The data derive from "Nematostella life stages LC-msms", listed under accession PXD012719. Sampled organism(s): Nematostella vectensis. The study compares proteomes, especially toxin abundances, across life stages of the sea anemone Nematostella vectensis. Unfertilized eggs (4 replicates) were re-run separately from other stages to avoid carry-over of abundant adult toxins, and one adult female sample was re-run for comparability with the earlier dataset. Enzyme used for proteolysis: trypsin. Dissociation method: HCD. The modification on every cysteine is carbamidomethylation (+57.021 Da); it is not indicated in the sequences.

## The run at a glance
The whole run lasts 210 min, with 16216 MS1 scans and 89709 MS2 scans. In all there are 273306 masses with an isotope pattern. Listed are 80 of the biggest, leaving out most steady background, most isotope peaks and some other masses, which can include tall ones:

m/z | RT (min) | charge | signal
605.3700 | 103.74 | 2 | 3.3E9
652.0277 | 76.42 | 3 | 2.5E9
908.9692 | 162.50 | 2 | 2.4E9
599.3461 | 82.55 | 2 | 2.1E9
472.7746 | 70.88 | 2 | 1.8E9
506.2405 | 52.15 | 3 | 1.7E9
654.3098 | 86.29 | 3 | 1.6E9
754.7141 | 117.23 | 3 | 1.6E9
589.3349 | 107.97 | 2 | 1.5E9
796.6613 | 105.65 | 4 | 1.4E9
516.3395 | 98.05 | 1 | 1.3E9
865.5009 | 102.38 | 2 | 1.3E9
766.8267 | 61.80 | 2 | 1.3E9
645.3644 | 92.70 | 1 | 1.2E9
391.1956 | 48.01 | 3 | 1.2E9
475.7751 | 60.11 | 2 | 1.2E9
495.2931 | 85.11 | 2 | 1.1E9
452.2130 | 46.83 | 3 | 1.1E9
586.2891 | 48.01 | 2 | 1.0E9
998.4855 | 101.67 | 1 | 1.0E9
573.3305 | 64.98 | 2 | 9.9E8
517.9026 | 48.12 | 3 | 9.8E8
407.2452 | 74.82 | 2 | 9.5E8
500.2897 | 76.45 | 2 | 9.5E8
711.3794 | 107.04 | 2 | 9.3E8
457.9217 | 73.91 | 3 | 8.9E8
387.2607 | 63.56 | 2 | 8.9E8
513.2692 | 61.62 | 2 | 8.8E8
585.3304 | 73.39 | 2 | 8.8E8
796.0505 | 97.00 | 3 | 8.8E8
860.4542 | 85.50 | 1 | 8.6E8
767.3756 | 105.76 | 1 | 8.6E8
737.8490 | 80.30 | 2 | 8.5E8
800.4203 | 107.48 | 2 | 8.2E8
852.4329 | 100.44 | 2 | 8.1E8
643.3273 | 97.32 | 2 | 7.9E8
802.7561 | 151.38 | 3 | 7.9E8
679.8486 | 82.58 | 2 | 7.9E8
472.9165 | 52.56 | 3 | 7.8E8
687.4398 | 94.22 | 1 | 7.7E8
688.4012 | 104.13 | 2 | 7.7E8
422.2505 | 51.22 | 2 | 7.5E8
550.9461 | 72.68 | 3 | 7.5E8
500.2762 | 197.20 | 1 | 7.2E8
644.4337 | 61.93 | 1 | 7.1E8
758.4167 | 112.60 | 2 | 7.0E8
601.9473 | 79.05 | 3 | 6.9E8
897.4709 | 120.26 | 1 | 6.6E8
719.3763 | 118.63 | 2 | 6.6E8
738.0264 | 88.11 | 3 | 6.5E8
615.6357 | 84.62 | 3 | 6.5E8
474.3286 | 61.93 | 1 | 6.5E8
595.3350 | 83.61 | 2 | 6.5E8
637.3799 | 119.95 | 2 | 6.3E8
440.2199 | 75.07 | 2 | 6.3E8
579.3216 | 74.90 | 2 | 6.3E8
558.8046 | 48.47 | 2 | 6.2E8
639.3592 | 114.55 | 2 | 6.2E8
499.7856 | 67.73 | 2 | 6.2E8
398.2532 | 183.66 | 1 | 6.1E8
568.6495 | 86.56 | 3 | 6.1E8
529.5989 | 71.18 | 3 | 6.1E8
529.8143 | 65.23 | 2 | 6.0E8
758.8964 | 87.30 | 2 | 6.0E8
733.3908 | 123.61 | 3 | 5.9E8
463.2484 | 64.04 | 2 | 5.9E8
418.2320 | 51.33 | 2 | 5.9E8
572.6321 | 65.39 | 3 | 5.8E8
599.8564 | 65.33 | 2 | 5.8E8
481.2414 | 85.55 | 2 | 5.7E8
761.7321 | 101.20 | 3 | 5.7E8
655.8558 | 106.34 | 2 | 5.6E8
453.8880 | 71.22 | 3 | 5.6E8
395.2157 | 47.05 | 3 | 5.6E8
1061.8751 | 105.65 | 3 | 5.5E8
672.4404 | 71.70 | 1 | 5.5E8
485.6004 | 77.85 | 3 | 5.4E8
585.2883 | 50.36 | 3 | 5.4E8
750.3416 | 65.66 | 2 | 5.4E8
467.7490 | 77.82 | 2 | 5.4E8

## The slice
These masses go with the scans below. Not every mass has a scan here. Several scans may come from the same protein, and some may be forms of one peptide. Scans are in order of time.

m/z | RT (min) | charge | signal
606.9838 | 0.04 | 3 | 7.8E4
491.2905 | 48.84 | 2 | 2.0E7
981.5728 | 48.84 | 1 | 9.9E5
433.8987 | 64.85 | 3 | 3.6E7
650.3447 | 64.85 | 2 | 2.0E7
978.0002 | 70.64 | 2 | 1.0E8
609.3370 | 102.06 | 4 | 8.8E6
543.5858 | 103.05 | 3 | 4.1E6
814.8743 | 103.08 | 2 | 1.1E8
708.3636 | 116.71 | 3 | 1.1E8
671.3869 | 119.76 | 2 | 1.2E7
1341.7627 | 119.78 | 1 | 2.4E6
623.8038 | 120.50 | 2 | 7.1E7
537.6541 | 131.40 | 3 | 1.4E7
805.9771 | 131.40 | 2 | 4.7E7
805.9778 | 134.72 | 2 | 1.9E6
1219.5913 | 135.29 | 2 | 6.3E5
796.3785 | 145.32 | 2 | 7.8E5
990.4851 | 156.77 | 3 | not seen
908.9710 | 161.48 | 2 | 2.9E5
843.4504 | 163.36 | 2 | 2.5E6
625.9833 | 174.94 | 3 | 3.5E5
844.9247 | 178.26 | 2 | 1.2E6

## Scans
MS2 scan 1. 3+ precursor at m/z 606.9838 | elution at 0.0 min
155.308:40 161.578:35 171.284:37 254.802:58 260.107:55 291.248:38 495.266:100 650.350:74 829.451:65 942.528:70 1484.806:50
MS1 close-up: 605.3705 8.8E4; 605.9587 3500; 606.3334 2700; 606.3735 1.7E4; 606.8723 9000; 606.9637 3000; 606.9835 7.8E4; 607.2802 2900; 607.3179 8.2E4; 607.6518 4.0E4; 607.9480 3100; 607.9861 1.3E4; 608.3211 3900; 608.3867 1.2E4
Suggested sequence: MQFLGYHLNIAEVGAR
Confidence: 90%
Protein: Vitellogenin (NEMVEDRAFT_v1g205229, A7S177)
Peaks accounted for: b(2) at 260.107, y(12)++ at 650.350, y(8) at 829.451, y(9) at 942.528

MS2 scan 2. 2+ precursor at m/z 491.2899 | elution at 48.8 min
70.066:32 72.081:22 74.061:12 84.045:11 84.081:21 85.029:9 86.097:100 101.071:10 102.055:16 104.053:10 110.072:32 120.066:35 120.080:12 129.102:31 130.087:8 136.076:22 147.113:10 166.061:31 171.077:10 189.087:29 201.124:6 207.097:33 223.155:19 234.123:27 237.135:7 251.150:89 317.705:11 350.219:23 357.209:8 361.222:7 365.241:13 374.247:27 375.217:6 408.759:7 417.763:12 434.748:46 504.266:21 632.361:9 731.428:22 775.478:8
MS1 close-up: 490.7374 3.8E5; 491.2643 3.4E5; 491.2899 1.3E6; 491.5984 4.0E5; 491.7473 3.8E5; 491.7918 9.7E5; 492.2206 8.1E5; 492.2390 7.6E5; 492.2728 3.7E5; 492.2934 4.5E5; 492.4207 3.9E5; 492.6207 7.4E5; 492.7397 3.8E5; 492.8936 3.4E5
Suggested sequence: LHVKPSIST
Confidence: 99%
Protein: Vitellogenin (NEMVEDRAFT_v1g205229, A7S177)
Peaks accounted for: imm(P) at 70.066, imm(V) at 72.081, imm(T) at 74.061, imm(K-NH3) at 84.081, imm(L/I) at 86.097, y(1)-H2O at 102.055, imm(H) at 110.072, y(1) at 120.066, y(2)-H2O at 189.087, int(SI) at 201.124, y(2) at 207.097, a(2) at 223.155, int(HV) at 237.135, b(2) at 251.150, b(3) at 350.219, y(8)++ at 434.748, y(5) at 504.266, y(6) at 632.361, y(7) at 731.428, b(7) at 775.478

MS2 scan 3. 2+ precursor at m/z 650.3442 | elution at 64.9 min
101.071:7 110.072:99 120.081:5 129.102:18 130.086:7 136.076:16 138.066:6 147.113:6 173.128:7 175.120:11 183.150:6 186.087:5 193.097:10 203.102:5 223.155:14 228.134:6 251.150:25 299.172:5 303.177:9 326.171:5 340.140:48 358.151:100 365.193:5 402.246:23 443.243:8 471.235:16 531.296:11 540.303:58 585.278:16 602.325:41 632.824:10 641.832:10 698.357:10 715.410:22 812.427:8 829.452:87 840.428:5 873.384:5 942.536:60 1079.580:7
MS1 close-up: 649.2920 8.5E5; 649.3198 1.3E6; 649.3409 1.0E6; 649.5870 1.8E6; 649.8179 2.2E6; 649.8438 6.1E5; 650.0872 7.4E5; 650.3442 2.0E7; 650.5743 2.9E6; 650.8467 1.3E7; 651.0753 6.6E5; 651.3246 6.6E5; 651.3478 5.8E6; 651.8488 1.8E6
Suggested sequence: GYHLNIAEVGAR
Confidence: 99%
Protein: Vitellogenin (NEMVEDRAFT_v1g205229, A7S177)
Peaks accounted for: imm(H) at 110.072, imm(Y) at 136.076, y(1) at 175.120, a(2) at 193.097, int(HL-CO) at 223.155, int(LN) at 228.134, int(HL) at 251.150, int(NIA) at 299.172, y(3) at 303.177, b(3)-H2O at 340.140, b(3) at 358.151, int(HLN) at 365.193, y(4) at 402.246, a(4) at 443.243, b(4) at 471.235, y(10)++ at 540.303, b(5) at 585.278, y(6) at 602.325, precursor-NH3++ at 641.832, b(6) at 698.357, y(7) at 715.410, y(8)-NH3 at 812.427, y(8) at 829.452, y(9) at 942.536

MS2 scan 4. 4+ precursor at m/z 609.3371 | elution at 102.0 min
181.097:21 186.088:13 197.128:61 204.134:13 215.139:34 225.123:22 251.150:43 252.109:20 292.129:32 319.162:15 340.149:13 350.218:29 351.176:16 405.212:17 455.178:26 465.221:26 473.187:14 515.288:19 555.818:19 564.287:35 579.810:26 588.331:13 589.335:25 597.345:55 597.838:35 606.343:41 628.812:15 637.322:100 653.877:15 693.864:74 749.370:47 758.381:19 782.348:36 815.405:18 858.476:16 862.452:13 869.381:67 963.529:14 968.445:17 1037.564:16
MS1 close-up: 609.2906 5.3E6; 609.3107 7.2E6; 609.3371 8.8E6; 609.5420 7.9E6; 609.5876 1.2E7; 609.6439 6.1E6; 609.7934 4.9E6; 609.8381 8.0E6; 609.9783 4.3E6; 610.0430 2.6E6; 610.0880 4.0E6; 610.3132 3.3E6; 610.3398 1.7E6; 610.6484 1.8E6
Suggested sequence: LHVKPSISTFTLGQVNVHNPFV
Confidence: 50%
Protein: Vitellogenin (NEMVEDRAFT_v1g205229, A7S177), if the peptide is right
Peaks accounted for: b(2) at 251.150, b(3) at 350.218, int(NVH) at 351.176, int(NVHN) at 465.221, b(10)++ at 555.818, b(11)-H2O++ at 597.345, b(11)-NH3++ at 597.838, b(11)++ at 606.343, b(12)-H2O++ at 653.877

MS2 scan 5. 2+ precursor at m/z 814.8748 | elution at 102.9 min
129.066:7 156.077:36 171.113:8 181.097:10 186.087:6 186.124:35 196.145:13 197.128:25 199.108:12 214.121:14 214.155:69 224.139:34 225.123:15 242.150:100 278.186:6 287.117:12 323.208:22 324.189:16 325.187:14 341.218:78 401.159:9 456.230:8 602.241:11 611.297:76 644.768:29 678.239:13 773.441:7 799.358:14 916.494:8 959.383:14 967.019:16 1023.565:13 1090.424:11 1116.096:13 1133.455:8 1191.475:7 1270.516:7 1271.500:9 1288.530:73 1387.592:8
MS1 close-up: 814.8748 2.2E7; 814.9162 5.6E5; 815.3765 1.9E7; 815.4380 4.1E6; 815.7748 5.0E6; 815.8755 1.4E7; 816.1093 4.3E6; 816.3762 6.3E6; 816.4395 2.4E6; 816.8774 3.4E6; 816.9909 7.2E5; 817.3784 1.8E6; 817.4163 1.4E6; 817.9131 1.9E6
Suggested sequence: QLVPTMCGMPLNMH
Confidence: 99%
Protein: Vitellogenin (NEMVEDRAFT_v1g205229, A7S177)
Peaks accounted for: y(1) at 156.077, int(PT-CO) at 171.113, int(PT-H2O) at 181.097, int(VP) at 197.128, int(PT) at 199.108, a(2) at 214.155, b(2)-H2O at 224.139, b(2)-NH3 at 225.123, b(2) at 242.150, y(2) at 287.117, b(3)-H2O at 323.208, b(3)-NH3 at 324.189, int(PLN) at 325.187, b(3) at 341.218, y(3) at 401.159, int(MPLN) at 456.230, y(5) at 611.297, y(11)++ at 644.768, int(PTMCGM) at 678.239, y(7) at 799.358, y(8) at 959.383, y(9) at 1090.424, y(10) at 1191.475, y(11)-H2O at 1270.516, y(11)-NH3 at 1271.500, y(11) at 1288.530, y(12) at 1387.592

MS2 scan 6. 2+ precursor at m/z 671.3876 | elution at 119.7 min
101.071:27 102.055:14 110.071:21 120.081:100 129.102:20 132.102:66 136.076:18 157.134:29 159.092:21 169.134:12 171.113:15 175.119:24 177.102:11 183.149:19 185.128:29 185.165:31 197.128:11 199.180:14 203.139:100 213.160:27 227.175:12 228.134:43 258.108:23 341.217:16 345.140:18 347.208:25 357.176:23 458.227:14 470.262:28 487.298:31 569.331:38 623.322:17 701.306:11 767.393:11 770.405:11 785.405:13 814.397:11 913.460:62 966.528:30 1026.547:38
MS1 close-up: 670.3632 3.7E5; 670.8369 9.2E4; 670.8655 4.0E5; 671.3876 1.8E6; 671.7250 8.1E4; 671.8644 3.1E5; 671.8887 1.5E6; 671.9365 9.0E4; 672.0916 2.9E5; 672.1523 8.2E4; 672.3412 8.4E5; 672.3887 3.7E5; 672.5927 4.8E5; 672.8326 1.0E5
Suggested sequence: IVQEVSEQLIAL
Confidence: 99%
Protein: Vitellogenin (NEMVEDRAFT_v1g205229, A7S177)
Peaks accounted for: imm(Q) at 101.071, imm(E) at 102.055, y(1) at 132.102, y(2)-H2O at 185.128, a(2) at 185.165, y(2) at 203.139, b(2) at 213.160, b(3) at 341.217, int(SEQ) at 345.140, int(VQE) at 357.176, int(SEQL) at 458.227, b(4) at 470.262, b(5) at 569.331, b(7)-H2O at 767.393, b(7) at 785.405, b(8) at 913.460, b(9) at 1026.547

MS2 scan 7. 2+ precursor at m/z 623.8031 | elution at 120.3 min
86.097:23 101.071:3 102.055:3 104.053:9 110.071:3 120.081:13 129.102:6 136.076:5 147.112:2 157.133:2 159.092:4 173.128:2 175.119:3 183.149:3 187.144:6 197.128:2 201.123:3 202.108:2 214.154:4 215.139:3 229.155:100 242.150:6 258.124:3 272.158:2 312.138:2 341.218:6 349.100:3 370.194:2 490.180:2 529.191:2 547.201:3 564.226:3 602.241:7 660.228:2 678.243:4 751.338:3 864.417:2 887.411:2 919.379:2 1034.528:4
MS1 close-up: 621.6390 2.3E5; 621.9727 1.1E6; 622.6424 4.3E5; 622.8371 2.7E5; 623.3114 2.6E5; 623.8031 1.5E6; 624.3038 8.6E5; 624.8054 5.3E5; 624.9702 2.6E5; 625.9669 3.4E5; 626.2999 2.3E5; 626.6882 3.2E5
Suggested sequence: QLVPTMCGMPL
Confidence: 30%
Protein: Vitellogenin (NEMVEDRAFT_v1g205229, A7S177), if the peptide is right
Peaks accounted for: imm(L/I) at 86.097, a(1) at 101.071, imm(M) at 104.053, int(VP) at 197.128, a(2) at 214.154, y(2) at 229.155, b(2) at 242.150, b(3) at 341.218, int(MCG) at 349.100, int(PTMC) at 490.180, int(PTMCG) at 547.201, int(PTMCGM) at 678.243, b(8) at 887.411

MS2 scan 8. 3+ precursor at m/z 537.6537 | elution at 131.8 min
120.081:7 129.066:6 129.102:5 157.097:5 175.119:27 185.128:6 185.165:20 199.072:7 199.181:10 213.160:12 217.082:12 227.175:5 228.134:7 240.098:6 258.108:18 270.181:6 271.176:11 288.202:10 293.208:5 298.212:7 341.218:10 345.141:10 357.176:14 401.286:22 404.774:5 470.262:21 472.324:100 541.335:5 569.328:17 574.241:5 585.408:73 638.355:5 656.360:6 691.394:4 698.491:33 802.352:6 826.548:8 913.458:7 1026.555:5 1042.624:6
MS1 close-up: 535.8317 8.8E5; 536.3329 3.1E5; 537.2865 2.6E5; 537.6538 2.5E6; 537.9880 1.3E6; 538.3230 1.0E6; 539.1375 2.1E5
Against scan 6, this peptide measures about 269.18 Da heavier. Shared peaks include scan 6's b(2), b(3), b(4), b(5), b(8) and b(9). Moved by the same mass: that scan's y(1) to 401.286 (y(3) here), y(2) to 472.324 (y(4) here).
Suggested sequence: IVQEVSEQLIALLR
Confidence: 99%
Protein: Vitellogenin (NEMVEDRAFT_v1g205229, A7S177)
Peaks accounted for: y(1) at 175.119, int(IA) at 185.128, a(2) at 185.165, int(SE-H2O) at 199.072, int(LI-CO) at 199.181, b(2) at 213.160, int(SE) at 217.082, int(LI) at 227.175, int(VQ) at 228.134, int(QE-H2O) at 240.098, int(QE) at 258.108, y(2)-NH3 at 271.176, y(2) at 288.202, y(5)++ at 293.208, int(LIA) at 298.212, b(3) at 341.218, int(SEQ) at 345.141, int(VQE) at 357.176, y(3) at 401.286, b(4) at 470.262, y(4) at 472.324, a(5) at 541.335, b(5) at 569.328, y(5) at 585.408, b(6)-H2O at 638.355, b(6) at 656.360, y(12)-NH3++ at 691.394, y(6) at 698.491, y(7) at 826.548, b(8) at 913.458, b(9) at 1026.555, y(9) at 1042.624

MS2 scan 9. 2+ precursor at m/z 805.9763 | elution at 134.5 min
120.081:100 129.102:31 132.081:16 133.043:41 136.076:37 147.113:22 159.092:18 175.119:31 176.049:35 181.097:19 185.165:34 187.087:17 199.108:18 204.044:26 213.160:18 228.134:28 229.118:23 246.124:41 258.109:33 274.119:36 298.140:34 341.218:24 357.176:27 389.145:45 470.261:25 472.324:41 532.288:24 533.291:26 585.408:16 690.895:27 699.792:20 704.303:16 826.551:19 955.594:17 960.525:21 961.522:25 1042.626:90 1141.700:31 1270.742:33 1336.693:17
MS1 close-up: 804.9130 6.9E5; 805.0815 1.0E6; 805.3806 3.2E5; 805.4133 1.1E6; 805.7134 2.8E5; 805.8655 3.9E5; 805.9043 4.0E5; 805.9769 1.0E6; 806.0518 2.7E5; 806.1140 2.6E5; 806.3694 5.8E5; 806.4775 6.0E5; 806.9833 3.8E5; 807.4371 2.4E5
Same neutral mass as scan 8, at another charge, but 3 min later. Shared peaks include scan 8's b(2), b(3), b(4), y(1), y(4), y(5), y(7) and y(9).
Suggested sequence: IVQEVSEQLIALLR
Confidence: 99%
Protein: Vitellogenin (NEMVEDRAFT_v1g205229, A7S177)
Peaks accounted for: y(1) at 175.119, a(2) at 185.165, b(2) at 213.160, b(3) at 341.218, int(VQE) at 357.176, b(4) at 470.261, y(4) at 472.324, y(5) at 585.408, y(12)-H2O++ at 690.895, y(7) at 826.551, y(8) at 955.594, y(9) at 1042.626, y(10) at 1141.700, y(11) at 1270.742

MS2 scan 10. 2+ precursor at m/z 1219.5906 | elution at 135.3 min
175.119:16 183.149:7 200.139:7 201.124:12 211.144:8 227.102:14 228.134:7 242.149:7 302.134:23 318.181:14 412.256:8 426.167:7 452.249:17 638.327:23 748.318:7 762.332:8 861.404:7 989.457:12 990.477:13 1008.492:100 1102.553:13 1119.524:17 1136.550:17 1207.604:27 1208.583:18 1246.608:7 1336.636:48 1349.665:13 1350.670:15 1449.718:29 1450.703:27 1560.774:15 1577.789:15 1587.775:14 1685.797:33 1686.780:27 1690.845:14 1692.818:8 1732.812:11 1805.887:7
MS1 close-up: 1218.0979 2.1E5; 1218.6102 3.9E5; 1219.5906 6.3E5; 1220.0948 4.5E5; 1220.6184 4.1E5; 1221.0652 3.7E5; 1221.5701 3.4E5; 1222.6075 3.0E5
Suggested sequence: VSDVTMDLQIEAQPSWWSFAK
Confidence: 99%
Protein: Vitellogenin (NEMVEDRAFT_v1g205229, A7S177)
Peaks accounted for: y(2)-H2O at 200.139, y(2)-NH3 at 201.124, int(LQ) at 242.149, b(3) at 302.134, y(4) at 452.249, y(5) at 638.327, b(7) at 748.318, b(8) at 861.404, b(9) at 989.457, y(8)-H2O at 990.477, y(8) at 1008.492, b(10) at 1102.553, y(9)-NH3 at 1119.524, y(9) at 1136.550, y(10) at 1207.604, y(11) at 1336.636, y(12) at 1449.718, y(13)-NH3 at 1560.774, y(13) at 1577.789, y(14) at 1690.845, y(15) at 1805.887

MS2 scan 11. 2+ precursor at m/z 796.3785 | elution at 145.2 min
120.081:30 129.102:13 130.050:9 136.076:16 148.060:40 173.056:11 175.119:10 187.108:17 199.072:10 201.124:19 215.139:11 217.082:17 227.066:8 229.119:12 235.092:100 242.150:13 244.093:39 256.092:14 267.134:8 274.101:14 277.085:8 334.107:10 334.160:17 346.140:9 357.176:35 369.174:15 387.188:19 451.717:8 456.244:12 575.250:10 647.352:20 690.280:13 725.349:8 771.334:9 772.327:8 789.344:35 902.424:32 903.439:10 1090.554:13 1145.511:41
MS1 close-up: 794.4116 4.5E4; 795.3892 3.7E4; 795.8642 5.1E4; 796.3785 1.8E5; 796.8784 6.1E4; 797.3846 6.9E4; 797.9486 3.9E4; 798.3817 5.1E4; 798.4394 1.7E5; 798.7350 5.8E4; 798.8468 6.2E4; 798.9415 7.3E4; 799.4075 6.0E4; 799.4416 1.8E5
Suggested sequence: M(+15.99)EGLQDVIQDIVSE
Confidence: 99%
Protein: Vitellogenin (NEMVEDRAFT_v1g205229, A7S177)
Peaks accounted for: y(1)-H2O at 130.050, y(1) at 148.060, int(VS) at 187.108, int(DI-CO) at 201.124, y(2)-H2O at 217.082, int(DI) at 229.119, y(2) at 235.092, int(LQ) at 242.150, int(QD) at 244.093, b(2) at 277.085, b(3) at 334.107, y(3) at 334.160, int(LQD) at 357.176, int(LQDV) at 456.244, b(5) at 575.250, b(6) at 690.280, b(7)-CH4SO at 725.349, b(7)-H2O at 771.334, b(7) at 789.344, b(8) at 902.424, b(10) at 1145.511

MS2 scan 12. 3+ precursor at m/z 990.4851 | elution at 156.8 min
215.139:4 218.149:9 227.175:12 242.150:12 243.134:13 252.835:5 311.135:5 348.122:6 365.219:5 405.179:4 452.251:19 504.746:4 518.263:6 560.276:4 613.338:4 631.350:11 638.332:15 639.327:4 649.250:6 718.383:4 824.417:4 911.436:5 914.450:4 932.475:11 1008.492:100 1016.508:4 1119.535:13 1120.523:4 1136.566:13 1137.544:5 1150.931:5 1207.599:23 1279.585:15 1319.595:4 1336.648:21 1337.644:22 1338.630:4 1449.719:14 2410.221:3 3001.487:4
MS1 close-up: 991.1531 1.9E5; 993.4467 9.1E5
Against scan 10, this peptide measures about 531.27 Da heavier. Recurring here: that scan's y(4), y(5), y(8), y(9), y(10), y(11) and y(12). Shifted by that mass: that scan's b(7) to 1279.585 (b(12) here).
Suggested sequence: LISSMVSDVTMDLQIEAQPSWWSFAK
Confidence: 99%
Protein: Vitellogenin (NEMVEDRAFT_v1g205229, A7S177)
Peaks accounted for: int(IE-CO) at 215.139, y(2) at 218.149, b(2) at 227.175, int(LQ) at 242.150, int(IE) at 243.134, int(TMD) at 348.122, y(3) at 365.219, int(SSMV) at 405.179, y(4) at 452.251, y(8)++ at 504.746, y(9)-NH3++ at 560.276, b(6)-H2O at 613.338, b(6) at 631.350, y(5) at 638.332, b(7) at 718.383, y(6) at 824.417, y(7) at 911.436, b(9)-H2O at 914.450, b(9) at 932.475, y(8) at 1008.492, y(9)-NH3 at 1119.535, y(9) at 1136.566, y(10) at 1207.599, b(12) at 1279.585, y(11)-NH3 at 1319.595, y(11) at 1336.648, y(11) isotope at 1337.644, y(12) at 1449.719

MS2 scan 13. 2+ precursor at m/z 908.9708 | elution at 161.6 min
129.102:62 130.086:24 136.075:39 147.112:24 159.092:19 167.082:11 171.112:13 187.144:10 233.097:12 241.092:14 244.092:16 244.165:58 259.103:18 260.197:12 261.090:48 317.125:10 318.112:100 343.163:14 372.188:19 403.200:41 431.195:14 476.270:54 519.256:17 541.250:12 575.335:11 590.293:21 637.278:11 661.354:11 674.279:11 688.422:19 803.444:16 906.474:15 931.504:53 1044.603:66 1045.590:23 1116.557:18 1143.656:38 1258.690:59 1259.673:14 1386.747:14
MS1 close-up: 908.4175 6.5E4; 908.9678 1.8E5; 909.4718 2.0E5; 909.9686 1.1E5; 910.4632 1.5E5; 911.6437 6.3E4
Suggested sequence: MEGLQDVIQDIVSEIK
Confidence: 99%
Protein: Vitellogenin (NEMVEDRAFT_v1g205229, A7S177)
Peaks accounted for: y(1)-H2O at 129.102, y(1)-NH3 at 130.086, y(1) at 147.112, int(GL) at 171.112, a(2) at 233.097, int(QD) at 244.092, y(2) at 260.197, b(2) at 261.090, b(3) at 318.112, int(QDV) at 343.163, a(4) at 403.200, b(4) at 431.195, y(4) at 476.270, b(5)-H2O at 541.250, y(5) at 575.335, b(6) at 674.279, y(6) at 688.422, y(7) at 803.444, y(8) at 931.504, y(9) at 1044.603, y(10) at 1143.656, y(11) at 1258.690, y(12) at 1386.747

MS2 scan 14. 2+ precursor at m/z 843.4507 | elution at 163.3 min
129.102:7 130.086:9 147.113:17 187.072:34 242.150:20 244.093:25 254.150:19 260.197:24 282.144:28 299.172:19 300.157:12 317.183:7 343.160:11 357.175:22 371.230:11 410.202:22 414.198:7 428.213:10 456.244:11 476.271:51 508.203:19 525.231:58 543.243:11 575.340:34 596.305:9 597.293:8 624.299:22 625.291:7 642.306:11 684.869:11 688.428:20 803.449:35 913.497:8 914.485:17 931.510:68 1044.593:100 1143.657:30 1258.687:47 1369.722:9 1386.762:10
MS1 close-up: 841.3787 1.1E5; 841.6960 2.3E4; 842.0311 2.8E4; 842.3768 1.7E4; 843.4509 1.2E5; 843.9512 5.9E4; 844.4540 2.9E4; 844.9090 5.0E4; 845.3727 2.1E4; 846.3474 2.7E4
Relative to scan 13, the neutral mass is about 131.04 Da lighter. Recurring here: that scan's y(4), y(5), y(6), y(7), y(8), y(9), y(10) and y(11). Shifted by that mass: that scan's b(3) to 187.072 (b(2) here), b(4) to 300.157 (b(3) here), b(6) to 543.243 (b(5) here).
Suggested sequence: EGLQDVIQDIVSEIK
Confidence: 99%
Protein: Vitellogenin (NEMVEDRAFT_v1g205229, A7S177)
Peaks accounted for: y(1)-H2O at 129.102, y(1)-NH3 at 130.086, y(1) at 147.113, b(2) at 187.072, int(LQ) at 242.150, int(QD) at 244.093, y(2) at 260.197, b(3)-H2O at 282.144, int(GLQ) at 299.172, b(3) at 300.157, int(QDV) at 343.160, int(LQD) at 357.175, y(3)-H2O at 371.230, b(4)-H2O at 410.202, int(GLQD) at 414.198, b(4) at 428.213, int(LQDV) at 456.244, y(4) at 476.271, b(5)-H2O at 525.231, b(5) at 543.243, y(5) at 575.340, b(6)-H2O at 624.299, b(6) at 642.306, y(12)-H2O++ at 684.869, y(6) at 688.428, y(7) at 803.449, y(8)-H2O at 913.497, y(8)-NH3 at 914.485, y(8) at 931.510, y(9) at 1044.593, y(10) at 1143.657, y(11) at 1258.687, y(12)-NH3 at 1369.722

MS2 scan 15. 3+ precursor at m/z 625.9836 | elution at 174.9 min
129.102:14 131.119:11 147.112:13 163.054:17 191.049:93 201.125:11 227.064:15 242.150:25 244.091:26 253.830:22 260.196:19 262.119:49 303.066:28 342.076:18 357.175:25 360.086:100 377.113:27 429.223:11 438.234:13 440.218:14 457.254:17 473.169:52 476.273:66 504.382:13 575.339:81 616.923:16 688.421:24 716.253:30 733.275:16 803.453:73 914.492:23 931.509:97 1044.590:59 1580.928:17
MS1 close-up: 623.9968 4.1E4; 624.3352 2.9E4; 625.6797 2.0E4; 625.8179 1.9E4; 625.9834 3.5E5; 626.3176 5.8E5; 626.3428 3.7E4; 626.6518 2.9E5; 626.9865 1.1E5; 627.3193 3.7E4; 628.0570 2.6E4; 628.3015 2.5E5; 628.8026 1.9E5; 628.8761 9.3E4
Against scan 13, the neutral mass is about 59.00 Da heavier. Shared peaks include that scan's y(1), y(2), y(4), y(5), y(6), y(7), y(8) and y(9). Moved by the same mass: that scan's b(3) to 377.113, b(6) to 733.275.
Suggested sequence: (+43.01)-M(+15.99)EGLQDVIQDIVSEIK
Confidence: 85%
Protein: Vitellogenin (NEMVEDRAFT_v1g205229, A7S177)
Peaks accounted for: y(1)-H2O at 129.102, y(1) at 147.112, a(1) at 163.054, b(1) at 191.049, int(LQ) at 242.150, int(QD) at 244.091, y(2) at 260.196, int(LQD) at 357.175, b(3) at 377.113, y(8)-H2O++ at 457.254, y(4) at 476.273, y(5) at 575.339, y(6) at 688.421, b(6)-NH3 at 716.253, b(6) at 733.275, y(7) at 803.453, y(8)-NH3 at 914.492, y(8) at 931.509, y(9) at 1044.590

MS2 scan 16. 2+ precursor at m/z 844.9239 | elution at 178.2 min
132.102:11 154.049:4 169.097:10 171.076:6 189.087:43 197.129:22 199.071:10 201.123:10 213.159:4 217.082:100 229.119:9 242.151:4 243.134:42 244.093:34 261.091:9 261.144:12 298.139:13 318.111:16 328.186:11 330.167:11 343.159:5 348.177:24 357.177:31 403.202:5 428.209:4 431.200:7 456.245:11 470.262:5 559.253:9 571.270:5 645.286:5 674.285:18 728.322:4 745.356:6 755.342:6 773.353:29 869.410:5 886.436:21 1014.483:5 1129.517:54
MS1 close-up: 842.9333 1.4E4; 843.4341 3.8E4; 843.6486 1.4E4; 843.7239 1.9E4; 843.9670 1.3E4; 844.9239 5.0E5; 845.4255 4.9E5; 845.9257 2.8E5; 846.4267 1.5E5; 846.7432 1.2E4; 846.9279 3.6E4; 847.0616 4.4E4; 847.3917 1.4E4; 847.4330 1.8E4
Relative to scan 13, this peptide measures about 128.09 Da lighter. Recurring here: scan 13's b(2), b(3), b(4) and b(6). Moved by the same mass: that scan's y(2) to 132.102 (y(1) here), y(4) to 348.177 (y(3) here).
Suggested sequence: MEGLQDVIQDIVSEI
Confidence: 99%
Protein: Vitellogenin (NEMVEDRAFT_v1g205229, A7S177)
Peaks accounted for: y(1) at 132.102, int(SE-CO) at 189.087, int(SE-H2O) at 199.071, int(DI-CO) at 201.123, int(VI) at 213.159, int(SE) at 217.082, int(DI) at 229.119, int(LQ) at 242.151, y(2)-H2O at 243.134, int(QD) at 244.093, b(2) at 261.091, y(2) at 261.144, b(3) at 318.111, int(DVI) at 328.186, y(3)-H2O at 330.167, int(QDV) at 343.159, y(3) at 348.177, int(LQD) at 357.177, a(4) at 403.202, b(4) at 431.200, int(LQDV) at 456.245, int(IQDI) at 470.262, b(5) at 559.253, b(6) at 674.285, a(7) at 745.356, b(7)-H2O at 755.342, b(7) at 773.353, b(8)-NH3 at 869.410, b(8) at 886.436, b(9) at 1014.483, b(10) at 1129.517

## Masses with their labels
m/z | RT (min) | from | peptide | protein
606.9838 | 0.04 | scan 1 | MQFLGYHLNIAEVGAR | Vitellogenin (A7S177)
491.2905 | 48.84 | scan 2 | LHVKPSIST | Vitellogenin (A7S177)
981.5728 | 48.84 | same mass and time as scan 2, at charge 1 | LHVKPSIST | Vitellogenin (A7S177)
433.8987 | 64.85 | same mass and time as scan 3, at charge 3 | GYHLNIAEVGAR | Vitellogenin (A7S177)
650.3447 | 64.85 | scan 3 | GYHLNIAEVGAR | Vitellogenin (A7S177)
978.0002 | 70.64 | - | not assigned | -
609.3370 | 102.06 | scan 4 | LHVKPSISTFTLGQVNVHNPFV (only a guess) | Vitellogenin (A7S177), if the peptide is right
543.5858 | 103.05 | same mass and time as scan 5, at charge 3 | QLVPTMCGMPLNMH | Vitellogenin (A7S177)
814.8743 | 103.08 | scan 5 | QLVPTMCGMPLNMH | Vitellogenin (A7S177)
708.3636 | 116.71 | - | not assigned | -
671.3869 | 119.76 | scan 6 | IVQEVSEQLIAL | Vitellogenin (A7S177)
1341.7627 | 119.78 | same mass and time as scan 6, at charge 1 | IVQEVSEQLIAL | Vitellogenin (A7S177)
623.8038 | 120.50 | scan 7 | QLVPTMCGMPL (only a guess) | Vitellogenin (A7S177), if the peptide is right
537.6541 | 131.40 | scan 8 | IVQEVSEQLIALLR | Vitellogenin (A7S177)
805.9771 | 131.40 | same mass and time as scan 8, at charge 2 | IVQEVSEQLIALLR | Vitellogenin (A7S177)
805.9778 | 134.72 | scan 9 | IVQEVSEQLIALLR | Vitellogenin (A7S177)
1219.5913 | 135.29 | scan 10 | VSDVTMDLQIEAQPSWWSFAK | Vitellogenin (A7S177)
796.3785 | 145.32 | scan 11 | M(+15.99)EGLQDVIQDIVSE | Vitellogenin (A7S177)
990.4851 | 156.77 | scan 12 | LISSMVSDVTMDLQIEAQPSWWSFAK | Vitellogenin (A7S177)
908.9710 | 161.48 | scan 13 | MEGLQDVIQDIVSEIK | Vitellogenin (A7S177)
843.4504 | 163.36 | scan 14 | EGLQDVIQDIVSEIK | Vitellogenin (A7S177)
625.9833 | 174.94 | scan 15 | (+43.01)-M(+15.99)EGLQDVIQDIVSEIK | Vitellogenin (A7S177)
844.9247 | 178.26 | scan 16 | MEGLQDVIQDIVSEI | Vitellogenin (A7S177)

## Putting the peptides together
- Scans 1, 2, 3, 5, 6, 8, 9, 10, 11, 12, 13, 14, 15 and 16: 12 peptides of Vitellogenin (NEMVEDRAFT_v1g205229, A7S177). These scans cover residues 752-783, 859-872, 909-948 and 956-964 of its 1488 residues. Scans 4 and 7 may belong here too.